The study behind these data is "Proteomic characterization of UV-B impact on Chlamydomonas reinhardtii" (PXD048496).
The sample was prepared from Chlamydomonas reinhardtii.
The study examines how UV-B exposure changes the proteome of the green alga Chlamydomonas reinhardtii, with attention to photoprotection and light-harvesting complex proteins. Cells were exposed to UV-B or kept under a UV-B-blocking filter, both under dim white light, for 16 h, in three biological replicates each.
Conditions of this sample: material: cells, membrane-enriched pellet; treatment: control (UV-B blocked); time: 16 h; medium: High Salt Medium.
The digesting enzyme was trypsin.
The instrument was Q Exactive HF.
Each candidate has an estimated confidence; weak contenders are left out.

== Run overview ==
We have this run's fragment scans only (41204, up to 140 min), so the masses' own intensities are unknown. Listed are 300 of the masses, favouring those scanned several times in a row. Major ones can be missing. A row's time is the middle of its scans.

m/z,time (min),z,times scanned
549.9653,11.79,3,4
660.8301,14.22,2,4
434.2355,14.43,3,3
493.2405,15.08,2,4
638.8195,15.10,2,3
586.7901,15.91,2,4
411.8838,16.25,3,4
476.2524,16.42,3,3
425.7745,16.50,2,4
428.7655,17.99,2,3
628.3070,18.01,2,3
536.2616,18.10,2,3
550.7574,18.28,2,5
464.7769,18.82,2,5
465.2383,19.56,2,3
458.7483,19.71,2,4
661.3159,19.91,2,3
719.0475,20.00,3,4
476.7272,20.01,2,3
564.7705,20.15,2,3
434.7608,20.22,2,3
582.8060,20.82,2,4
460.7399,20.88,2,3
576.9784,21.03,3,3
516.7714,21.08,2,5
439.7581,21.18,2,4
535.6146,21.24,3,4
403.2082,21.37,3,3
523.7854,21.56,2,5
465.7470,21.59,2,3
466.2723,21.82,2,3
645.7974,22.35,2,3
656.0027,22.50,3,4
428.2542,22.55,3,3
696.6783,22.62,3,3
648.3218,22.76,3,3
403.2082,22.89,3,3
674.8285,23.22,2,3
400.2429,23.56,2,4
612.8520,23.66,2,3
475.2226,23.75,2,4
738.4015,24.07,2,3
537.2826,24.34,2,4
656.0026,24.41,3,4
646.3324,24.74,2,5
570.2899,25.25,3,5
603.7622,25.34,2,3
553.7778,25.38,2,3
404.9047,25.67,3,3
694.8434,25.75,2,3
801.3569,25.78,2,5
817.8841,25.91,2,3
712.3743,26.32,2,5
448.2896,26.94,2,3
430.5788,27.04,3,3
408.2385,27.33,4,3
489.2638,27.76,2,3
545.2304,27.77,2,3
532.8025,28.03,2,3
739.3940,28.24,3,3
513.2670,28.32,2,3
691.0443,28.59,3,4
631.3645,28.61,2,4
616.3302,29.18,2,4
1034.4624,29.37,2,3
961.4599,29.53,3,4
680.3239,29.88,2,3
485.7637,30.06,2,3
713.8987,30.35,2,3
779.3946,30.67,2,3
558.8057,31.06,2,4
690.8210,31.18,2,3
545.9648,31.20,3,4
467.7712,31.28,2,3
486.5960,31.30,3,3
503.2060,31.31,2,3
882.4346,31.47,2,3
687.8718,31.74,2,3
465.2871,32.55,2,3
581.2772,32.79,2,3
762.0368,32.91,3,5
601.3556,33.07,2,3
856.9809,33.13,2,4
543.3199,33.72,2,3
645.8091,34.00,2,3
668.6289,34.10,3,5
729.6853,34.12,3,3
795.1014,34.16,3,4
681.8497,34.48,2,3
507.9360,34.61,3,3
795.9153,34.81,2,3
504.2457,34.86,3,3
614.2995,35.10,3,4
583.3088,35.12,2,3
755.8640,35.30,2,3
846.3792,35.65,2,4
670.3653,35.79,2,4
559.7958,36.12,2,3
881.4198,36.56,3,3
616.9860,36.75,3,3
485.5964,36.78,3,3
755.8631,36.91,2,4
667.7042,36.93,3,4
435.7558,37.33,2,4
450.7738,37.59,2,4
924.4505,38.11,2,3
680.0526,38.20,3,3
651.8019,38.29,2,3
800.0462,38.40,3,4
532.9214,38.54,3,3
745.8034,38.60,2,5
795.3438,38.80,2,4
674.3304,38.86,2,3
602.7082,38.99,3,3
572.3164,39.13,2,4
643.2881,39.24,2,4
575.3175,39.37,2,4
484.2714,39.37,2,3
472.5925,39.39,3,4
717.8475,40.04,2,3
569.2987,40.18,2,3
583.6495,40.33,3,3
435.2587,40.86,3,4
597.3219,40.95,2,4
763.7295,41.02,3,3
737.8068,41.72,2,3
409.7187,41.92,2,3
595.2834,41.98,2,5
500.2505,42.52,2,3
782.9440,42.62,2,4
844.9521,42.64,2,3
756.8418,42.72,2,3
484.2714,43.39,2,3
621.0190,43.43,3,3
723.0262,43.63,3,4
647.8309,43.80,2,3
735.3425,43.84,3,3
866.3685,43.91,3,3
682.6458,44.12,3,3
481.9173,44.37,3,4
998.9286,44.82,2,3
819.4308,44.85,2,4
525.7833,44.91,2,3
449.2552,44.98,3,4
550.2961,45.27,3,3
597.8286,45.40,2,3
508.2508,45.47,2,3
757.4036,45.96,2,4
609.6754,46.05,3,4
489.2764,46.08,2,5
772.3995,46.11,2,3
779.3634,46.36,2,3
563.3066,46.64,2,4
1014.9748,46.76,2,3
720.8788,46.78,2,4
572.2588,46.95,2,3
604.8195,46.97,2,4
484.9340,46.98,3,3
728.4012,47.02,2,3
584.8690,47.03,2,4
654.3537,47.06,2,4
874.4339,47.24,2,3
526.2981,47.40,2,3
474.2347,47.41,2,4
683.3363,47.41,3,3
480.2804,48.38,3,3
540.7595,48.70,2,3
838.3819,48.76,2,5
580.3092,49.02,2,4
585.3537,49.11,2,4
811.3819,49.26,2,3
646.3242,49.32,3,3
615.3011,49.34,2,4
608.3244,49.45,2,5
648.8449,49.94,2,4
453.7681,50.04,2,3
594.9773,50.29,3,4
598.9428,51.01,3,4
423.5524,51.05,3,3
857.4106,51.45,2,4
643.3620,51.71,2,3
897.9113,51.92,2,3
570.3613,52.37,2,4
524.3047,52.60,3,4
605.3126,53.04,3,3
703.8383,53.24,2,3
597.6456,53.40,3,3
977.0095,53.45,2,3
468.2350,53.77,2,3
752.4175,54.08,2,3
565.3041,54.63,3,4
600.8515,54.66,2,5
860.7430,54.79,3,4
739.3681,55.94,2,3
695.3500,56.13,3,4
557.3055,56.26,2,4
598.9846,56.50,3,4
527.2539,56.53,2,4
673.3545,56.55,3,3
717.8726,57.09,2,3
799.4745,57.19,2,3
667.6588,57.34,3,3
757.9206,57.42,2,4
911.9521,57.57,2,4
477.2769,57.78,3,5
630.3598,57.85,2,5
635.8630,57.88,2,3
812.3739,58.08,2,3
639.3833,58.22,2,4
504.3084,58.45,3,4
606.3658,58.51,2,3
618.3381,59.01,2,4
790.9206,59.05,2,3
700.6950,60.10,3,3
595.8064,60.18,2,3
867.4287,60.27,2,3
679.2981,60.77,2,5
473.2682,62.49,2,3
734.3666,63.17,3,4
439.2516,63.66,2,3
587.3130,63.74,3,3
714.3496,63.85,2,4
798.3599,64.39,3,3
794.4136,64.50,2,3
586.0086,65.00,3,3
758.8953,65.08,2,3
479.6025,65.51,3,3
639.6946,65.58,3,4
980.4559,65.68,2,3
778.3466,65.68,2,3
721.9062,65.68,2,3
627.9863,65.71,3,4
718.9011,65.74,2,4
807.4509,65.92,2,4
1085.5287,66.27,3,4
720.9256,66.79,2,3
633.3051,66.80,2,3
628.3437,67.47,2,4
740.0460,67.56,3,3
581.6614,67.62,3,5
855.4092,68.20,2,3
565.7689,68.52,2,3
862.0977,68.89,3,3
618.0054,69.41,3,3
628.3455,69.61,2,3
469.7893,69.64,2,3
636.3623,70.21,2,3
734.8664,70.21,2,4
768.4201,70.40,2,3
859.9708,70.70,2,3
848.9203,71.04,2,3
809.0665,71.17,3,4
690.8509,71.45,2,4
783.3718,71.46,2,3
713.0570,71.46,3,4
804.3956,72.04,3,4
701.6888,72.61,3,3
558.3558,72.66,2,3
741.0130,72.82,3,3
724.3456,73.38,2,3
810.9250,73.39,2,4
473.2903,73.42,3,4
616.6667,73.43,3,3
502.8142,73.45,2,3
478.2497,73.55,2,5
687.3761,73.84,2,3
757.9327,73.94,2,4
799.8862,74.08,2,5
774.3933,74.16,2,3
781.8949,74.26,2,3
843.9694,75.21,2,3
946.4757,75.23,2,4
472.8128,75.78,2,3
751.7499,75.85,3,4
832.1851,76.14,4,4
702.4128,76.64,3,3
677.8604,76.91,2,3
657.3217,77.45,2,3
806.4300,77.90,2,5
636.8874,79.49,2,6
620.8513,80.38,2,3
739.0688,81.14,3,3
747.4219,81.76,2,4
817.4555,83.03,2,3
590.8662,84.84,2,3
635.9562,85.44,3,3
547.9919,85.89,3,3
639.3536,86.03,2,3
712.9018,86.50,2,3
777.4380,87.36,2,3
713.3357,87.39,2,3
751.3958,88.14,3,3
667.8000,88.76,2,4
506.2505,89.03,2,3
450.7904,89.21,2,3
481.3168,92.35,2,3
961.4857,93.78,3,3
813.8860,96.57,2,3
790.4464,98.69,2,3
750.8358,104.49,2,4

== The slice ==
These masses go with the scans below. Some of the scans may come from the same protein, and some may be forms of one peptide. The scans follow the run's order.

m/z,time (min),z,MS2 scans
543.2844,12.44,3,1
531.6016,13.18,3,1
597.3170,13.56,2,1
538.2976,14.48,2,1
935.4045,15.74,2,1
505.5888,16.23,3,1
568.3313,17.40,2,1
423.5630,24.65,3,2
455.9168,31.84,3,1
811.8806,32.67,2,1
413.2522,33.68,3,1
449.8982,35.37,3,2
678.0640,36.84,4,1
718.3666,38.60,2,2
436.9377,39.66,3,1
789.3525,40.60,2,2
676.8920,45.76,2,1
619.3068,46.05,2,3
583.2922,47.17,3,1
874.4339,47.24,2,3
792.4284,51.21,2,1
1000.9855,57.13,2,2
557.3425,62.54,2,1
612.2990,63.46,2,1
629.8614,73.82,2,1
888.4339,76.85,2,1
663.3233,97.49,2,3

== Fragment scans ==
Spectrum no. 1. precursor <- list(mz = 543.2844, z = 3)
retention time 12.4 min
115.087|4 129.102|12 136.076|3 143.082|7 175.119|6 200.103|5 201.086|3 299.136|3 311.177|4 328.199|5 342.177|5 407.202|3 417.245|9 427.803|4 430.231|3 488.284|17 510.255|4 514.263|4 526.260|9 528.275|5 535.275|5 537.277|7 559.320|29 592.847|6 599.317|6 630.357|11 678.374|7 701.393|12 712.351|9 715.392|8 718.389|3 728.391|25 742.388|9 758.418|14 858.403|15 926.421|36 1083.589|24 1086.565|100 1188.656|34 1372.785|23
Sequences that fit:
1. AAEAQKAAEGAAAAAQAK (0.90)
Protein: ADP-ribosylglycohydrolase (CHLRE_11g477950v5, A0A2K3D8I0)
Annotated peaks:
115.087|4(a2) 129.102|12(y1-H2O) 136.076|3(n/a) 143.082|7(b2) 175.119|6(n/a) 200.103|5(int(GAA)) 201.086|3(n/a) 299.136|3(n/a) 311.177|4(n/a) 328.199|5(y3-H2O) 342.177|5(int(AAAQ)) 407.202|3(n/a) 417.245|9(y4) 427.803|4(n/a) 430.231|3(n/a) 488.284|17(y5) 510.255|4(n/a) 514.263|4(n/a) 526.260|9(b12-H2O^2+) 528.275|5(n/a) 535.275|5(b12^2+) 537.277|7(precursor-H2O^3+) 559.320|29(y6) 592.847|6(n/a) 599.317|6(b6) 630.357|11(y7) 678.374|7(n/a) 701.393|12(y8) 712.351|9(n/a) 715.392|8(n/a) 718.389|3(n/a) 728.391|25(n/a) 742.388|9(n/a) 758.418|14(y9) 858.403|15(n/a) 926.421|36(n/a) 1083.589|24(n/a) 1086.565|100(n/a) 1188.656|34(n/a) 1372.785|23(n/a)

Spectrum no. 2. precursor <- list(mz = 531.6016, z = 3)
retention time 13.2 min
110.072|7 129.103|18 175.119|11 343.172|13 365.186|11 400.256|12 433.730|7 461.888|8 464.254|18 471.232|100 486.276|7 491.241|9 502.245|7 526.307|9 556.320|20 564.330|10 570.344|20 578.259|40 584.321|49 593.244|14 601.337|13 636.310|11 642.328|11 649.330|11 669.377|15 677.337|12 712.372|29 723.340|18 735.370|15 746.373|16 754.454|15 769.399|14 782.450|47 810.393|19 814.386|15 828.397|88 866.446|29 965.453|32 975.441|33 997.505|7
Sequences that fit:
1. RADQLQASC[Carbamidomethyl]VVM[Oxidation]AK (0.99)
Protein: UspA domain-containing protein (CHLRE_12g542350v5, A8IXZ2)
Annotated peaks:
110.072|7(n/a) 129.103|18(y1-H2O) 175.119|11(n/a) 343.172|13(b3) 365.186|11(y3) 400.256|12(y4-CH4SO) 433.730|7(n/a) 461.888|8(n/a) 464.254|18(y4) 471.232|100(b4) 486.276|7(n/a) 491.241|9(n/a) 502.245|7(n/a) 526.307|9(n/a) 556.320|20(a5) 564.330|10(n/a) 570.344|20(n/a) 578.259|40(n/a) 584.321|49(b5) 593.244|14(n/a) 601.337|13(n/a) 636.310|11(n/a) 642.328|11(n/a) 649.330|11(n/a) 669.377|15(n/a) 677.337|12(n/a) 712.372|29(b6) 723.340|18(y6) 735.370|15(n/a) 746.373|16(n/a) 754.454|15(n/a) 769.399|14(n/a) 782.450|47(n/a) 810.393|19(y7) 814.386|15(n/a) 828.397|88(n/a) 866.446|29(n/a) 965.453|32(n/a) 975.441|33(n/a) 997.505|7(n/a)

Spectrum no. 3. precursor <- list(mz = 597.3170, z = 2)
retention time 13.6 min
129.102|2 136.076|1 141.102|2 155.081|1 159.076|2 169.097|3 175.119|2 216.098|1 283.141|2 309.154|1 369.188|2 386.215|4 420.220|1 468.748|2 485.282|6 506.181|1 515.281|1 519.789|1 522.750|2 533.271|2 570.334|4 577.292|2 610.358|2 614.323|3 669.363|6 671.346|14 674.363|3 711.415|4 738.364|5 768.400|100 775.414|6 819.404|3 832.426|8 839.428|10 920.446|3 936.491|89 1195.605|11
Sequences that fit:
1. SAVPAPGEVPNR (0.99)
Protein: AAA+ ATPase domain-containing protein (CHLRE_07g352350v5, A0A2K3DLF7)
Annotated peaks:
129.102|2(n/a) 136.076|1(n/a) 141.102|2(int(PA-CO)) 155.081|1(int(PG)) 159.076|2(b2) 169.097|3(int(PA)) 175.119|2(y1) 216.098|1(n/a) 283.141|2(n/a) 309.154|1(n/a) 369.188|2(y3-NH3) 386.215|4(y3) 420.220|1(y8^2+) 468.748|2(y9^2+) 485.282|6(y4) 506.181|1(n/a) 515.281|1(n/a) 519.789|1(n/a) 522.750|2(n/a) 533.271|2(n/a) 570.334|4(n/a) 577.292|2(n/a) 610.358|2(n/a) 614.323|3(y5) 669.363|6(n/a) 671.346|14(y6) 674.363|3(n/a) 711.415|4(n/a) 738.364|5(n/a) 768.400|100(y7) 775.414|6(n/a) 819.404|3(n/a) 832.426|8(n/a) 839.428|10(y8) 920.446|3(n/a) 936.491|89(y9) 1195.605|11(n/a)

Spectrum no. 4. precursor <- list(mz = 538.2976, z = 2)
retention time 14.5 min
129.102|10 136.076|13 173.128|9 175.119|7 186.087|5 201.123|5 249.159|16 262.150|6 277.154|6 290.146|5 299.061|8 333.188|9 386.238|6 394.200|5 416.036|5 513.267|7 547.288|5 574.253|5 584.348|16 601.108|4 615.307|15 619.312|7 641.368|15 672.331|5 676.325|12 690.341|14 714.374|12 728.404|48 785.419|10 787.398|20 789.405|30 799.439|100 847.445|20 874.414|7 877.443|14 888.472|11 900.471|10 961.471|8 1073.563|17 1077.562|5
Sequences that fit:
1. YLASGPAAVAR (0.99)
Protein: TOG domain-containing protein (CHLRE_01g015600v5, A0A2K3E5R0)
Annotated peaks:
129.102|10(n/a) 136.076|13(imm(Y)) 173.128|9(n/a) 175.119|7(y1) 186.087|5(n/a) 201.123|5(n/a) 249.159|16(a2) 262.150|6(n/a) 277.154|6(b2) 290.146|5(n/a) 299.061|8(n/a) 333.188|9(n/a) 386.238|6(n/a) 394.200|5(n/a) 416.036|5(n/a) 513.267|7(n/a) 547.288|5(n/a) 574.253|5(n/a) 584.348|16(y6) 601.108|4(n/a) 615.307|15(n/a) 619.312|7(n/a) 641.368|15(y7) 672.331|5(n/a) 676.325|12(n/a) 690.341|14(n/a) 714.374|12(n/a) 728.404|48(y8) 785.419|10(n/a) 787.398|20(n/a) 789.405|30(n/a) 799.439|100(y9) 847.445|20(n/a) 874.414|7(n/a) 877.443|14(n/a) 888.472|11(n/a) 900.471|10(n/a) 961.471|8(n/a) 1073.563|17(n/a) 1077.562|5(n/a)
Another precursor seems to contribute: SIYVDNPAAK (2+), giving b2 201.123, y4 386.238, y6 615.307, y7 714.374, y8 877.443

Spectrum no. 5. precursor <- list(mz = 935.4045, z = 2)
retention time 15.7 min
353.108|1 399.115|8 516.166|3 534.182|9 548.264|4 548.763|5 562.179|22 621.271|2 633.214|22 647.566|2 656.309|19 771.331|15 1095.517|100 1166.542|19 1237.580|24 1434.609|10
Sequences that fit:
1. [Gln->pyro-Glu]-QGDDYAAAPNIDHSQER (0.90)
Protein: Alpha-amylase (CHLRE_08g362450v5, A0A2K3DGK5)
Annotated peaks:
353.108|1(n/a) 399.115|8(b4) 516.166|3(n/a) 534.182|9(a5) 548.264|4(y9^2+) 548.763|5(y9^2+ iso1) 562.179|22(b5) 621.271|2(n/a) 633.214|22(b6) 647.566|2(n/a) 656.309|19(y5) 771.331|15(y6) 1095.517|100(y9) 1166.542|19(y10) 1237.580|24(y11) 1434.609|10(n/a)

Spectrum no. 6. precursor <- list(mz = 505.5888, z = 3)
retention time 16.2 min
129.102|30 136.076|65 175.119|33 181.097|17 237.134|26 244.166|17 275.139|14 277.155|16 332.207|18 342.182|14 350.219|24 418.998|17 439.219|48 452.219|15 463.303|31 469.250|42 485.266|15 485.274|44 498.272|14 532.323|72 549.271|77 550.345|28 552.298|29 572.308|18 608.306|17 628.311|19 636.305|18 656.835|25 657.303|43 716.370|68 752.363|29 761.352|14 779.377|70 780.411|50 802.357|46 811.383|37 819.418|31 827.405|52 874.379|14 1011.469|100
Sequences that fit:
1. HVLISVDDSPASM[Oxidation]K (0.99)
Protein: UspA domain-containing protein (CHLRE_12g542350v5, A8IXZ2)
Annotated peaks:
129.102|30(y1-H2O) 136.076|65(n/a) 175.119|33(n/a) 181.097|17(n/a) 237.134|26(b2) 244.166|17(n/a) 275.139|14(y5^2+) 277.155|16(n/a) 332.207|18(b3-H2O) 342.182|14(n/a) 350.219|24(b3) 418.998|17(n/a) 439.219|48(n/a) 452.219|15(y4) 463.303|31(b4) 469.250|42(n/a) 485.266|15(n/a) 485.274|44(y5-CH4SO) 498.272|14(n/a) 532.323|72(b5-H2O) 549.271|77(y5) 550.345|28(n/a) 552.298|29(n/a) 572.308|18(y6-CH4SO) 608.306|17(n/a) 628.311|19(n/a) 636.305|18(y6) 656.835|25(n/a) 657.303|43(n/a) 716.370|68(n/a) 752.363|29(n/a) 761.352|14(n/a) 779.377|70(n/a) 780.411|50(n/a) 802.357|46(y8-CH4SO) 811.383|37(n/a) 819.418|31(n/a) 827.405|52(n/a) 874.379|14(n/a) 1011.469|100(n/a)

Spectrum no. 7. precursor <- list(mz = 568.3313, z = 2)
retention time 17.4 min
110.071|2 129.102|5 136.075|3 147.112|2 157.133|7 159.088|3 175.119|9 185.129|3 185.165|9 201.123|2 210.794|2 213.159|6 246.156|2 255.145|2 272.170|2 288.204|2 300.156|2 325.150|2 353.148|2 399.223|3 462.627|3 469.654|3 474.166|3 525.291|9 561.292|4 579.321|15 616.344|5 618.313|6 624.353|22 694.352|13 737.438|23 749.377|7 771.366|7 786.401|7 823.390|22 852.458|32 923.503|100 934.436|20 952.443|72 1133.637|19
Sequences that fit:
1. VIADIVVNHR (0.99)
Protein: Alpha-amylase (CHLRE_08g362450v5, A0A2K3DGK5)
Annotated peaks:
110.071|2(imm(H)) 129.102|5(n/a) 136.075|3(n/a) 147.112|2(n/a) 157.133|7(int(IA-CO)) 159.088|3(n/a) 175.119|9(y1) 185.129|3(int(IA)) 185.165|9(a2) 201.123|2(n/a) 210.794|2(n/a) 213.159|6(b2) 246.156|2(n/a) 255.145|2(n/a) 272.170|2(n/a) 288.204|2(n/a) 300.156|2(int(IAD)) 325.150|2(n/a) 353.148|2(n/a) 399.223|3(b4) 462.627|3(n/a) 469.654|3(n/a) 474.166|3(n/a) 525.291|9(y4) 561.292|4(n/a) 579.321|15(n/a) 616.344|5(n/a) 618.313|6(n/a) 624.353|22(y5) 694.352|13(n/a) 737.438|23(y6) 749.377|7(n/a) 771.366|7(n/a) 786.401|7(n/a) 823.390|22(n/a) 852.458|32(y7) 923.503|100(y8) 934.436|20(n/a) 952.443|72(n/a) 1133.637|19(n/a)

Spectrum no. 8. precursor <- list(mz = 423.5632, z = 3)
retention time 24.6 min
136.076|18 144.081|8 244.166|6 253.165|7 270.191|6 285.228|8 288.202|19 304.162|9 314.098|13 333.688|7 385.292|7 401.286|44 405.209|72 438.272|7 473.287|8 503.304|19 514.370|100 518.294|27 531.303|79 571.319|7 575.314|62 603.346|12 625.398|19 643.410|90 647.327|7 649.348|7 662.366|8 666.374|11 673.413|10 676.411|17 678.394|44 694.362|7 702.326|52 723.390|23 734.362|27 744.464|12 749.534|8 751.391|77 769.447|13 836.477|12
Sequences that fit:
1. LRFNYGITER (0.99)
Protein: Small ribosomal subunit protein uS4c (rps4, P48270)
Annotated peaks:
136.076|18(imm(Y)) 144.081|8(n/a) 244.166|6(n/a) 253.165|7(b2-NH3) 270.191|6(b2) 285.228|8(n/a) 288.202|19(n/a) 304.162|9(y2) 314.098|13(n/a) 333.688|7(n/a) 385.292|7(n/a) 401.286|44(n/a) 405.209|72(y3) 438.272|7(n/a) 473.287|8(n/a) 503.304|19(n/a) 514.370|100(n/a) 518.294|27(y4) 531.303|79(b4) 571.319|7(n/a) 575.314|62(y5) 603.346|12(n/a) 625.398|19(n/a) 643.410|90(n/a) 647.327|7(n/a) 649.348|7(n/a) 662.366|8(n/a) 666.374|11(a5) 673.413|10(n/a) 676.411|17(n/a) 678.394|44(n/a) 694.362|7(b5) 702.326|52(n/a) 723.390|23(a6) 734.362|27(b6-NH3) 744.464|12(n/a) 749.534|8(n/a) 751.391|77(b6) 769.447|13(n/a) 836.477|12(n/a)

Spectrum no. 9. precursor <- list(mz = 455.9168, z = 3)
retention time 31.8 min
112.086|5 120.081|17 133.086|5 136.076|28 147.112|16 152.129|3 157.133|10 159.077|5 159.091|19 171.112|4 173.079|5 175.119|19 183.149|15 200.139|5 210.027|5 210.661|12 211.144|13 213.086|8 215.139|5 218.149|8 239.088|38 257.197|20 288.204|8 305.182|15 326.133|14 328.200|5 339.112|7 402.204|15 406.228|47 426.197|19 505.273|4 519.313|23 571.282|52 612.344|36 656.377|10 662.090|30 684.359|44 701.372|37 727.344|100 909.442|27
Sequences that fit:
1. ADLRDLYITSAK (0.99)
Protein: 40S ribosomal protein S7 (CHLRE_12g498900v5, A8JGI9)
Annotated peaks:
112.086|5(imm(R-NH3)) 120.081|17(n/a) 133.086|5(n/a) 136.076|28(imm(Y)) 147.112|16(y1) 152.129|3(n/a) 157.133|10(n/a) 159.077|5(a2) 159.091|19(n/a) 171.112|4(n/a) 173.079|5(n/a) 175.119|19(n/a) 183.149|15(n/a) 200.139|5(y2-H2O) 210.027|5(n/a) 210.661|12(n/a) 211.144|13(n/a) 213.086|8(n/a) 215.139|5(n/a) 218.149|8(y2) 239.088|38(n/a) 257.197|20(n/a) 288.204|8(n/a) 305.182|15(y3) 326.133|14(n/a) 328.200|5(n/a) 339.112|7(n/a) 402.204|15(n/a) 406.228|47(y4) 426.197|19(n/a) 505.273|4(n/a) 519.313|23(y5) 571.282|52(b5) 612.344|36(n/a) 656.377|10(n/a) 662.090|30(n/a) 684.359|44(b6) 701.372|37(n/a) 727.344|100(n/a) 909.442|27(n/a)

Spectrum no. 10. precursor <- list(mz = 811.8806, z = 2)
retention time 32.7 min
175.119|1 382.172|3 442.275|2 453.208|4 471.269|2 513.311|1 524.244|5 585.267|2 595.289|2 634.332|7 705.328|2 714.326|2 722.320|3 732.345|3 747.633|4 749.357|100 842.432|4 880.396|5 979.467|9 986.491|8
Sequences that fit:
1. SAVEQEVMDYGPAAR (0.90)
Protein: MI domain-containing protein (CHLRE_09g415800v5, A0A2K3DG12)
Annotated peaks:
175.119|1(y1) 382.172|3(n/a) 442.275|2(n/a) 453.208|4(n/a) 471.269|2(y5) 513.311|1(n/a) 524.244|5(n/a) 585.267|2(n/a) 595.289|2(n/a) 634.332|7(y6) 705.328|2(n/a) 714.326|2(n/a) 722.320|3(n/a) 732.345|3(n/a) 747.633|4(n/a) 749.357|100(y7) 842.432|4(n/a) 880.396|5(y8) 979.467|9(y9) 986.491|8(n/a)

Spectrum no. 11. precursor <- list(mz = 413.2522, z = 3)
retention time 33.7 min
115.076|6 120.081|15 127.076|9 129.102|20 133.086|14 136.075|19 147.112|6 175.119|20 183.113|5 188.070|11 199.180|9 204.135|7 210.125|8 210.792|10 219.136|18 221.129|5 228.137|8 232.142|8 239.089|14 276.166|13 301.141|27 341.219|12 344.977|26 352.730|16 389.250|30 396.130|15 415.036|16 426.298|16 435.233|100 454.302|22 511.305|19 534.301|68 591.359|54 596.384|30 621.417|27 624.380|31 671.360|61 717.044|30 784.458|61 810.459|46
Sequences that fit:
1. [Formyl]-KAIIIHVPYR (0.40)
2. K[Formyl]AIIIHVPYR (0.05)
Protein: 40S ribosomal protein S7 (CHLRE_12g498900v5, A8JGI9), if the peptide is right
Annotated peaks (top candidate):
115.076|6(n/a) 120.081|15(n/a) 127.076|9(n/a) 129.102|20(a1) 133.086|14(n/a) 136.075|19(imm(Y)) 147.112|6(n/a) 175.119|20(y1) 183.113|5(n/a) 188.070|11(n/a) 199.180|9(n/a) 204.135|7(n/a) 210.125|8(b2-H2O) 210.792|10(n/a) 219.136|18(n/a) 221.129|5(n/a) 228.137|8(b2) 232.142|8(n/a) 239.089|14(n/a) 276.166|13(n/a) 301.141|27(n/a) 341.219|12(b3) 344.977|26(n/a) 352.730|16(b6^2+) 389.250|30(n/a) 396.130|15(n/a) 415.036|16(n/a) 426.298|16(n/a) 435.233|100(y3) 454.302|22(b4) 511.305|19(n/a) 534.301|68(y4) 591.359|54(n/a) 596.384|30(n/a) 621.417|27(n/a) 624.380|31(n/a) 671.360|61(y5) 717.044|30(n/a) 784.458|61(y6) 810.459|46(n/a)

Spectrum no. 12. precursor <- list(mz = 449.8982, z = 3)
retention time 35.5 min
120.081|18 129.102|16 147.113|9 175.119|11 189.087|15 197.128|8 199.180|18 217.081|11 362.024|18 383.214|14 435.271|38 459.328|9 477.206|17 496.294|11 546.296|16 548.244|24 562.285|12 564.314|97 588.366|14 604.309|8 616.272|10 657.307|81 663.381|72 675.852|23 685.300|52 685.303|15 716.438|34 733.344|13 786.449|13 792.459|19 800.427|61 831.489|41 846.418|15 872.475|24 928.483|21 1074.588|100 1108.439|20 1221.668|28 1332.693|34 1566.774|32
Sequences that fit:
1. [Gln->pyro-Glu]-QLDHAHVEFLR (0.99)
Protein: Phospho-2-dehydro-3-deoxyheptonate aldolase (CHLRE_17g726750v5, A8J6Q7)
Annotated peaks:
120.081|18(imm(F)) 129.102|16(n/a) 147.113|9(n/a) 175.119|11(y1) 189.087|15(n/a) 197.128|8(a2) 199.180|18(n/a) 217.081|11(n/a) 362.024|18(n/a) 383.214|14(n/a) 435.271|38(y3) 459.328|9(n/a) 477.206|17(b4) 496.294|11(n/a) 546.296|16(y4-H2O) 548.244|24(b5) 562.285|12(y9^2+) 564.314|97(y4) 588.366|14(n/a) 604.309|8(n/a) 616.272|10(n/a) 657.307|81(a6) 663.381|72(y5) 675.852|23(n/a) 685.300|52(n/a) 685.303|15(b6) 716.438|34(n/a) 733.344|13(n/a) 786.449|13(n/a) 792.459|19(n/a) 800.427|61(n/a) 831.489|41(n/a) 846.418|15(n/a) 872.475|24(n/a) 928.483|21(n/a) 1074.588|100(n/a) 1108.439|20(n/a) 1221.668|28(n/a) 1332.693|34(n/a) 1566.774|32(n/a)

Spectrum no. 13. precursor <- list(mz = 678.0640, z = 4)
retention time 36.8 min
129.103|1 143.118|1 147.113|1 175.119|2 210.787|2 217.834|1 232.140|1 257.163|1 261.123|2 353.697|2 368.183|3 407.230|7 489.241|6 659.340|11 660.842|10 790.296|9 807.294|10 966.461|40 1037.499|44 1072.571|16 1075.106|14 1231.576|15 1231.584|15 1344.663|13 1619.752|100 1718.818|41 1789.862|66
Sequences that fit:
1. TGAM[Oxidation]NSGDGIAVGW[Dioxidation]LGHASFKDQEGR (0.35)
Protein: Photosystem II CP47 reaction center protein (psbB, P37255), if the peptide is right
Annotated peaks:
129.103|1(n/a) 143.118|1(n/a) 147.113|1(n/a) 175.119|2(y1) 210.787|2(n/a) 217.834|1(n/a) 232.140|1(y2) 257.163|1(n/a) 261.123|2(n/a) 353.697|2(n/a) 368.183|3(n/a) 407.230|7(n/a) 489.241|6(y4) 659.340|11(n/a) 660.842|10(n/a) 790.296|9(n/a) 807.294|10(b9) 966.461|40(y8) 1037.499|44(y9) 1072.571|16(n/a) 1075.106|14(n/a) 1231.576|15(n/a) 1231.584|15(y11) 1344.663|13(y12) 1619.752|100(y14) 1718.818|41(y15) 1789.862|66(y16)

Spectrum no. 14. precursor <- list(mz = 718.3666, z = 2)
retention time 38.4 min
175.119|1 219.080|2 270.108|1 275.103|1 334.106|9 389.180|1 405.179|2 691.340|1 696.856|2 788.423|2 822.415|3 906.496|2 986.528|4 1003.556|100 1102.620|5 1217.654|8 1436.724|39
Sequences that fit:
1. AM[Oxidation]DVPYQVELVR (0.90)
Protein: UspA domain-containing protein (CHLRE_12g542350v5, A8IXZ2)
Annotated peaks:
175.119|1(y1) 219.080|2(b2) 270.108|1(b3-CH4SO) 275.103|1(n/a) 334.106|9(b3) 389.180|1(int(PYQ)) 405.179|2(n/a) 691.340|1(n/a) 696.856|2(n/a) 788.423|2(n/a) 822.415|3(n/a) 906.496|2(y7) 986.528|4(y8-NH3) 1003.556|100(y8) 1102.620|5(y9) 1217.654|8(y10) 1436.724|39(n/a)

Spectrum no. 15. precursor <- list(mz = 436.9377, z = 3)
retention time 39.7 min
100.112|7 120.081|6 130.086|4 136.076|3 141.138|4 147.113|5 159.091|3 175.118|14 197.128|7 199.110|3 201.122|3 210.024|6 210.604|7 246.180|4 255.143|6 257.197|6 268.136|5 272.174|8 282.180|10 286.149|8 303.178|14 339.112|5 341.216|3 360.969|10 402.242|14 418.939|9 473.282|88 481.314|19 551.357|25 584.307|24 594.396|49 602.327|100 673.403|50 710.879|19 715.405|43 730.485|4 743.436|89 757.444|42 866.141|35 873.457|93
Sequences that fit:
1. AKLPALIEAVQR (0.99)
Protein: Phospho-2-dehydro-3-deoxyheptonate aldolase (CHLRE_17g726750v5, A8J6Q7)
Annotated peaks:
100.112|7(n/a) 120.081|6(n/a) 130.086|4(n/a) 136.076|3(n/a) 141.138|4(n/a) 147.113|5(n/a) 159.091|3(n/a) 175.118|14(y1) 197.128|7(b4-NH3^2+) 199.110|3(n/a) 201.122|3(n/a) 210.024|6(n/a) 210.604|7(n/a) 246.180|4(n/a) 255.143|6(n/a) 257.197|6(n/a) 268.136|5(n/a) 272.174|8(n/a) 282.180|10(int(LPA)) 286.149|8(y2-NH3) 303.178|14(y2) 339.112|5(n/a) 341.216|3(n/a) 360.969|10(n/a) 402.242|14(y3) 418.939|9(n/a) 473.282|88(y4) 481.314|19(b5) 551.357|25(n/a) 584.307|24(y5-H2O) 594.396|49(b6) 602.327|100(y5) 673.403|50(n/a) 710.879|19(n/a) 715.405|43(y6) 730.485|4(n/a) 743.436|89(n/a) 757.444|42(n/a) 866.141|35(n/a) 873.457|93(n/a)

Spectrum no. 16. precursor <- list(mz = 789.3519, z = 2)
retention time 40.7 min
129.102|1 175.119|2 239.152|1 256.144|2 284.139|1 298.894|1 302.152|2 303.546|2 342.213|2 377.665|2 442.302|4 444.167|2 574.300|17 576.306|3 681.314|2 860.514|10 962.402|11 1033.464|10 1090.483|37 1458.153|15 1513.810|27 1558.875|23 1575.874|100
Sequences that fit:
1. FGPWGAGC[Carbamidomethyl]GNPGC[Carbamidomethyl]LK (0.90)
Protein: ADP-ribosylglycohydrolase (CHLRE_11g477950v5, A0A2K3D8I0)
Annotated peaks:
129.102|1(y1-H2O) 175.119|2(n/a) 239.152|1(n/a) 256.144|2(n/a) 284.139|1(b3-H2O) 298.894|1(n/a) 302.152|2(b3) 303.546|2(n/a) 342.213|2(n/a) 377.665|2(n/a) 442.302|4(n/a) 444.167|2(n/a) 574.300|17(y5) 576.306|3(n/a) 681.314|2(n/a) 860.514|10(n/a) 962.402|11(n/a) 1033.464|10(y10) 1090.483|37(y11) 1458.153|15(n/a) 1513.810|27(n/a) 1558.875|23(n/a) 1575.874|100(n/a)

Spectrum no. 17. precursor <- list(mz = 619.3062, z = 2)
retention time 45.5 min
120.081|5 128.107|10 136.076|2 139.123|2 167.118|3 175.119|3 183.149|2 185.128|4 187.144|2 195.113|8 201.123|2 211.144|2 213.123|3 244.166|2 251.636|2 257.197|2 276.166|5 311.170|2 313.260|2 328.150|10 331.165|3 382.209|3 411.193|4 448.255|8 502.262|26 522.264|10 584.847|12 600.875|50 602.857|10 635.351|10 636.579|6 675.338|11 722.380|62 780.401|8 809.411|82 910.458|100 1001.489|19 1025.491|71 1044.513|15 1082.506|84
Sequences that fit:
1. [Acetyl]-LGDTSSLREAF (0.85)
Protein: Photosystem II CP47 reaction center protein (psbB, P37255)
Annotated peaks:
120.081|5(imm(F)) 128.107|10(a1) 136.076|2(n/a) 139.123|2(n/a) 167.118|3(n/a) 175.119|3(n/a) 183.149|2(n/a) 185.128|4(a2) 187.144|2(n/a) 195.113|8(b2-H2O) 201.123|2(int(SL)) 211.144|2(n/a) 213.123|3(b2) 244.166|2(n/a) 251.636|2(n/a) 257.197|2(n/a) 276.166|5(n/a) 311.170|2(n/a) 313.260|2(n/a) 328.150|10(b3) 331.165|3(n/a) 382.209|3(n/a) 411.193|4(b4-H2O) 448.255|8(n/a) 502.262|26(n/a) 522.264|10(y4) 584.847|12(n/a) 600.875|50(n/a) 602.857|10(n/a) 635.351|10(y5) 636.579|6(n/a) 675.338|11(n/a) 722.380|62(y6) 780.401|8(n/a) 809.411|82(y7) 910.458|100(y8) 1001.489|19(b9) 1025.491|71(y9) 1044.513|15(n/a) 1082.506|84(y10)

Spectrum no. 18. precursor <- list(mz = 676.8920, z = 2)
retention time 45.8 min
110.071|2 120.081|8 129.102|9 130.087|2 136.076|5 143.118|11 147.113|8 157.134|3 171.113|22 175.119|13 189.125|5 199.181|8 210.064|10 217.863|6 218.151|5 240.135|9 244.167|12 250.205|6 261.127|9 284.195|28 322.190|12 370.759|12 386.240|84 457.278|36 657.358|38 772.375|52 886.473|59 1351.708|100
Sequences that fit:
1. AVLLALDAEAPAAK (0.99)
Protein: TOG domain-containing protein (CHLRE_01g015600v5, A0A2K3E5R0)
Annotated peaks:
110.071|2(n/a) 120.081|8(n/a) 129.102|9(y1-H2O) 130.087|2(y1-NH3) 136.076|5(n/a) 143.118|11(a2) 147.113|8(y1) 157.134|3(n/a) 171.113|22(b2) 175.119|13(n/a) 189.125|5(n/a) 199.181|8(n/a) 210.064|10(n/a) 217.863|6(n/a) 218.151|5(y2) 240.135|9(int(APA)) 244.167|12(n/a) 250.205|6(n/a) 261.127|9(n/a) 284.195|28(b3) 322.190|12(n/a) 370.759|12(n/a) 386.240|84(y4) 457.278|36(y5) 657.358|38(y7) 772.375|52(n/a) 886.473|59(n/a) 1351.708|100(n/a)

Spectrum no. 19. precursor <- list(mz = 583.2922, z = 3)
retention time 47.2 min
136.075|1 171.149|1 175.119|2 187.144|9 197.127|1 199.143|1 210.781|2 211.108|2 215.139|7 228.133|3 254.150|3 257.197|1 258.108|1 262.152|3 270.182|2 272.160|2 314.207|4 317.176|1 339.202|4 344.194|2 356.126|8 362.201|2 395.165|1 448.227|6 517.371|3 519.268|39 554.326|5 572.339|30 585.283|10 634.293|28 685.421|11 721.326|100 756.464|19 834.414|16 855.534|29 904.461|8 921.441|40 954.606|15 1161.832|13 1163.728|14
Sequences that fit:
1. VQASLAEGASLSDAWSR (0.99)
Protein: Photosystem II CP47 reaction center protein (psbB, P37255)
Annotated peaks:
136.075|1(n/a) 171.149|1(n/a) 175.119|2(y1) 187.144|9(n/a) 197.127|1(n/a) 199.143|1(n/a) 210.781|2(n/a) 211.108|2(b2-NH3) 215.139|7(n/a) 228.133|3(b2) 254.150|3(int(ASL-H2O)) 257.197|1(n/a) 258.108|1(int(AEG)) 262.152|3(y2) 270.182|2(n/a) 272.160|2(int(ASL)) 314.207|4(n/a) 317.176|1(n/a) 339.202|4(n/a) 344.194|2(n/a) 356.126|8(n/a) 362.201|2(n/a) 395.165|1(n/a) 448.227|6(y3) 517.371|3(n/a) 519.268|39(y4) 554.326|5(n/a) 572.339|30(n/a) 585.283|10(n/a) 634.293|28(y5) 685.421|11(n/a) 721.326|100(y6) 756.464|19(n/a) 834.414|16(y7) 855.534|29(n/a) 904.461|8(n/a) 921.441|40(y8) 954.606|15(n/a) 1161.832|13(n/a) 1163.728|14(n/a)

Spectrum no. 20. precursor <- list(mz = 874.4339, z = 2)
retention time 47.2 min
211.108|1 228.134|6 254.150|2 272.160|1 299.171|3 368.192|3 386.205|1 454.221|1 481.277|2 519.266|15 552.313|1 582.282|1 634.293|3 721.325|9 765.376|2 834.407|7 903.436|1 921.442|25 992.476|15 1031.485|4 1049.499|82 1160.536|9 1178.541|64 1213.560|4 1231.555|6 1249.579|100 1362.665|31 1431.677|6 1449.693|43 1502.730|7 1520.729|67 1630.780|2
Same neutral mass as scan 19, at another charge and at about the same time. Shared peaks include scan 19's b2, y4, y5, y6, y7 and y8.
Sequences that fit:
1. VQASLAEGASLSDAWSR (0.99)
Protein: Photosystem II CP47 reaction center protein (psbB, P37255)
Annotated peaks:
211.108|1(b2-NH3) 228.134|6(b2) 254.150|2(int(ASL-H2O)) 272.160|1(int(ASL)) 299.171|3(b3) 368.192|3(b4-H2O) 386.205|1(b4) 454.221|1(n/a) 481.277|2(b5-H2O) 519.266|15(y4) 552.313|1(b6-H2O) 582.282|1(n/a) 634.293|3(y5) 721.325|9(y6) 765.376|2(n/a) 834.407|7(y7) 903.436|1(y8-H2O) 921.442|25(y8) 992.476|15(y9) 1031.485|4(y10-H2O) 1049.499|82(y10) 1160.536|9(y11-H2O) 1178.541|64(y11) 1213.560|4(n/a) 1231.555|6(n/a) 1249.579|100(y12) 1362.665|31(y13) 1431.677|6(y14-H2O) 1449.693|43(y14) 1502.730|7(y15-H2O) 1520.729|67(y15) 1630.780|2(y16-H2O)

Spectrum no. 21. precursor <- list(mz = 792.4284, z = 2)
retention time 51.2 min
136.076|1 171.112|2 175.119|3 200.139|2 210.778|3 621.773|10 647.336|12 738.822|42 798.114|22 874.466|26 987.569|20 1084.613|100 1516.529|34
Sequences that fit:
1. LGNTNPLVQALNSSR (0.90)
Protein: RCK N-terminal domain-containing protein (CHLRE_04g220200v5, A0A2K3DU70)
Annotated peaks:
136.076|1(n/a) 171.112|2(b2) 175.119|3(y1) 200.139|2(n/a) 210.778|3(n/a) 621.773|10(n/a) 647.336|12(y6) 738.822|42(n/a) 798.114|22(n/a) 874.466|26(y8) 987.569|20(y9) 1084.613|100(y10) 1516.529|34(n/a)

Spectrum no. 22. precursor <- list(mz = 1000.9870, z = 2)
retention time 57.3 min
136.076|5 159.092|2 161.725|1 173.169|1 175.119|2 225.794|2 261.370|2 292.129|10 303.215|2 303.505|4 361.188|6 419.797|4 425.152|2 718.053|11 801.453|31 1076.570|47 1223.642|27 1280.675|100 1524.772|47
Sequences that fit:
1. YQWDQGFFQQEIQKR (0.99)
Protein: Photosystem II CP47 reaction center protein (psbB, P37255)
Annotated peaks:
136.076|5(imm(Y)) 159.092|2(imm(W)) 161.725|1(n/a) 173.169|1(n/a) 175.119|2(y1) 225.794|2(n/a) 261.370|2(n/a) 292.129|10(b2) 303.215|2(y2) 303.505|4(n/a) 361.188|6(n/a) 419.797|4(n/a) 425.152|2(n/a) 718.053|11(n/a) 801.453|31(y6) 1076.570|47(y8) 1223.642|27(y9) 1280.675|100(y10) 1524.772|47(n/a)

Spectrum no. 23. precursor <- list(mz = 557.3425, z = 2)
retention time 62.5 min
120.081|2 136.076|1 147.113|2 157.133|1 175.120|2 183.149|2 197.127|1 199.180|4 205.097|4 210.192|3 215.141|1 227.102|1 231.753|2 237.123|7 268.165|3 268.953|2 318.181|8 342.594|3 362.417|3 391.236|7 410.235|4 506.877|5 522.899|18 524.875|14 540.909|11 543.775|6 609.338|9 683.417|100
Sequences that fit:
1. FGLIPVAIQR (0.85)
Protein: Probable sodium/sulfate cotransporter 3 (SLT3, A8IHV3) (or a close relative)
Annotated peaks:
120.081|2(imm(F)) 136.076|1(n/a) 147.113|2(n/a) 157.133|1(n/a) 175.120|2(y1) 183.149|2(n/a) 197.127|1(int(PV)) 199.180|4(n/a) 205.097|4(b2) 210.192|3(n/a) 215.141|1(n/a) 227.102|1(n/a) 231.753|2(n/a) 237.123|7(n/a) 268.165|3(int(PVA)) 268.953|2(n/a) 318.181|8(b3) 342.594|3(n/a) 362.417|3(n/a) 391.236|7(n/a) 410.235|4(n/a) 506.877|5(n/a) 522.899|18(n/a) 524.875|14(n/a) 540.909|11(n/a) 543.775|6(n/a) 609.338|9(n/a) 683.417|100(y6)

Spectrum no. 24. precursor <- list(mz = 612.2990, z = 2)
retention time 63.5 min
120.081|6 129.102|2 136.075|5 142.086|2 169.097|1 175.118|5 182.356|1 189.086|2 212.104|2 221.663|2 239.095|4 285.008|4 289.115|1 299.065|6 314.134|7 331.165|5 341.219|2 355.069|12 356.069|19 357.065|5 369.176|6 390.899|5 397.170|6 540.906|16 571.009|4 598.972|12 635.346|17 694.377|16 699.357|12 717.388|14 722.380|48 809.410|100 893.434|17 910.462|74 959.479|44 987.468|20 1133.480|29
Against scan 17, this peptide measures about 14.01 Da lighter. Recurring here: that scan's y5, y6, y7 and y8. Moved by the same mass: scan 17's b3 to 314.134, b9 to 987.468.
Sequences that fit:
1. [Formyl]-LGDTSSLREAF (0.90)
Protein: Photosystem II CP47 reaction center protein (psbB, P37255)
Annotated peaks:
120.081|6(imm(F)) 129.102|2(n/a) 136.075|5(n/a) 142.086|2(b1) 169.097|1(n/a) 175.118|5(n/a) 182.356|1(n/a) 189.086|2(int(TS)) 212.104|2(n/a) 221.663|2(n/a) 239.095|4(n/a) 285.008|4(n/a) 289.115|1(n/a) 299.065|6(n/a) 314.134|7(b3) 331.165|5(n/a) 341.219|2(n/a) 355.069|12(n/a) 356.069|19(n/a) 357.065|5(n/a) 369.176|6(n/a) 390.899|5(n/a) 397.170|6(b4-H2O) 540.906|16(n/a) 571.009|4(n/a) 598.972|12(n/a) 635.346|17(y5) 694.377|16(n/a) 699.357|12(n/a) 717.388|14(n/a) 722.380|48(y6) 809.410|100(y7) 893.434|17(y8-NH3) 910.462|74(y8) 959.479|44(a9) 987.468|20(b9) 1133.480|29(n/a)

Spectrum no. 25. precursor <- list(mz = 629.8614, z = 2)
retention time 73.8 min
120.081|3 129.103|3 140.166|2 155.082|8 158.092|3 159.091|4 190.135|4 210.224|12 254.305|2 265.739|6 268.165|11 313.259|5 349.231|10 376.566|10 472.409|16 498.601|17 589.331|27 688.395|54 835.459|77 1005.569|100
Sequences that fit:
1. GVPGLFVLSVDR (0.90)
Protein: Probable sodium/sulfate cotransporter 3 (SLT3, A8IHV3)
Annotated peaks:
120.081|3(imm(F)) 129.103|3(a2) 140.166|2(n/a) 155.082|8(int(PG)) 158.092|3(y1-NH3) 159.091|4(n/a) 190.135|4(n/a) 210.224|12(n/a) 254.305|2(n/a) 265.739|6(n/a) 268.165|11(int(PGL)) 313.259|5(n/a) 349.231|10(n/a) 376.566|10(n/a) 472.409|16(n/a) 498.601|17(n/a) 589.331|27(y5) 688.395|54(y6) 835.459|77(y7) 1005.569|100(y9)

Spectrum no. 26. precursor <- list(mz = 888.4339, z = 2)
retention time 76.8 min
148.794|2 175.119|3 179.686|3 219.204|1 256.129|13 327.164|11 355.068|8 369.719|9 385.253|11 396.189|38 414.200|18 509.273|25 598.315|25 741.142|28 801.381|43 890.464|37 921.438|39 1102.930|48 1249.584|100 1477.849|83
Sequences that fit:
1. [Formyl]-VQASLAEGASLSDAWSR (0.40)
Protein: Photosystem II CP47 reaction center protein (psbB, P37255), if the peptide is right
Annotated peaks:
148.794|2(n/a) 175.119|3(y1) 179.686|3(n/a) 219.204|1(n/a) 256.129|13(b2) 327.164|11(b3) 355.068|8(n/a) 369.719|9(n/a) 385.253|11(n/a) 396.189|38(b4-H2O) 414.200|18(b4) 509.273|25(b5-H2O) 598.315|25(b6) 741.142|28(n/a) 801.381|43(n/a) 890.464|37(n/a) 921.438|39(y8) 1102.930|48(n/a) 1249.584|100(y12) 1477.849|83(n/a)

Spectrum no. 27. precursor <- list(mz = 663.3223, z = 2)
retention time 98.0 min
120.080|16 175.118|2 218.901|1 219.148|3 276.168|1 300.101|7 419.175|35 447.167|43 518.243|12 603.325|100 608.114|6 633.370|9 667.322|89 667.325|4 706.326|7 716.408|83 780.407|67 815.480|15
Sequences that fit:
1. [Gln->pyro-Glu]-QGMFVLPFM[Oxidation]TR (0.99)
Protein: Photosystem II CP47 reaction center protein (psbB, P37255)
Annotated peaks:
120.080|16(imm(F)) 175.118|2(y1) 218.901|1(n/a) 219.148|3(n/a) 276.168|1(y2) 300.101|7(b3) 419.175|35(a4) 447.167|43(b4) 518.243|12(n/a) 603.325|100(y5-CH4SO) 608.114|6(n/a) 633.370|9(n/a) 667.322|89(y5) 667.325|4(n/a) 706.326|7(n/a) 716.408|83(y6-CH4SO) 780.407|67(y6) 815.480|15(y7-CH4SO)

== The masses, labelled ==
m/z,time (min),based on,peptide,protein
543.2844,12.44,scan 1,AAEAQKAAEGAAAAAQAK,ADP-ribosylglycohydrolase (A0A2K3D8I0)
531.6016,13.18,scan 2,RADQLQASC[Carbamidomethyl]VVM[Oxidation]AK,UspA domain-containing protein (A8IXZ2)
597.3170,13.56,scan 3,SAVPAPGEVPNR,AAA+ ATPase domain-containing protein (A0A2K3DLF7)
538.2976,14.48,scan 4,YLASGPAAVAR,TOG domain-containing protein (A0A2K3E5R0)
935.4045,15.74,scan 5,[Gln->pyro-Glu]-QGDDYAAAPNIDHSQER,Alpha-amylase (A0A2K3DGK5)
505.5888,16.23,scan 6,HVLISVDDSPASM[Oxidation]K,UspA domain-containing protein (A8IXZ2)
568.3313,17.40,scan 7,VIADIVVNHR,Alpha-amylase (A0A2K3DGK5)
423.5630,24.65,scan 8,LRFNYGITER,rps4
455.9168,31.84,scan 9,ADLRDLYITSAK,40S ribosomal protein S7 (A8JGI9)
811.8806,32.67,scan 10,SAVEQEVMDYGPAAR,MI domain-containing protein (A0A2K3DG12)
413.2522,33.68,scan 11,[Formyl]-KAIIIHVPYR (only a guess),"40S ribosomal protein S7 (A8JGI9), if the peptide is right"
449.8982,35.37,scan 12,[Gln->pyro-Glu]-QLDHAHVEFLR,Phospho-2-dehydro-3-deoxyheptonate aldolase (A8J6Q7)
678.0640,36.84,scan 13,TGAM[Oxidation]NSGDGIAVGW[Dioxidation]LGHASFKDQEGR (only a guess),"psbB, if the peptide is right"
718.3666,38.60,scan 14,AM[Oxidation]DVPYQVELVR,UspA domain-containing protein (A8IXZ2)
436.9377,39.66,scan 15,AKLPALIEAVQR,Phospho-2-dehydro-3-deoxyheptonate aldolase (A8J6Q7)
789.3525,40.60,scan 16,FGPWGAGC[Carbamidomethyl]GNPGC[Carbamidomethyl]LK,ADP-ribosylglycohydrolase (A0A2K3D8I0)
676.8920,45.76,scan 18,AVLLALDAEAPAAK,TOG domain-containing protein (A0A2K3E5R0)
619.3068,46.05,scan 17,[Acetyl]-LGDTSSLREAF,psbB
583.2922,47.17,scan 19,VQASLAEGASLSDAWSR,psbB
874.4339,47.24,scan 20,VQASLAEGASLSDAWSR,psbB
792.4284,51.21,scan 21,LGNTNPLVQALNSSR,RCK N-terminal domain-containing protein (A0A2K3DU70)
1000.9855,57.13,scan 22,YQWDQGFFQQEIQKR,psbB
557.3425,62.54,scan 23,FGLIPVAIQR,SLT3 (or a close relative)
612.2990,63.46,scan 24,[Formyl]-LGDTSSLREAF,psbB
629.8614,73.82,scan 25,GVPGLFVLSVDR,SLT3
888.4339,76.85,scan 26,[Formyl]-VQASLAEGASLSDAWSR (only a guess),"psbB, if the peptide is right"
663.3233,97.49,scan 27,[Gln->pyro-Glu]-QGMFVLPFM[Oxidation]TR,psbB

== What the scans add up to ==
- Scans 1 and 16: 2 peptides of ADP-ribosylglycohydrolase (CHLRE_11g477950v5, A0A2K3D8I0). These scans cover residues 250-264 and 598-615 of its 1011 residues.
- Scans 2, 6 and 14: 3 peptides of UspA domain-containing protein (CHLRE_12g542350v5, A8IXZ2). These scans cover residues 8-21, 89-100 and 115-128 of its 160 residues.
- Scans 4 and 18: 2 peptides of TOG domain-containing protein (CHLRE_01g015600v5, A0A2K3E5R0). These scans cover residues 114-127 and 2674-2684 of its 2709 residues.
- Scans 5 and 7: 2 peptides of Alpha-amylase (CHLRE_08g362450v5, A0A2K3DGK5). These scans cover residues 387-396 and 436-452 of its 706 residues.
- Scans 12 and 15: 2 peptides of Phospho-2-dehydro-3-deoxyheptonate aldolase (CHLRE_17g726750v5, A8J6Q7). These scans cover residues 318-328 and 376-387 of its 502 residues.
- Scans 17, 19, 20, 22, 24 and 27: 4 peptides of Photosystem II CP47 reaction center protein (psbB, P37255). These scans cover residues 58-68, 273-304 and 498-508 of its 508 residues. Scans 13 and 26 may belong here too.
- Scans 23 and 25: 2 peptides of Probable sodium/sulfate cotransporter 3 (SLT3, A8IHV3). These scans cover residues 357-366 and 443-454 of its 896 residues. 1 of the peptides could also come from a close relative.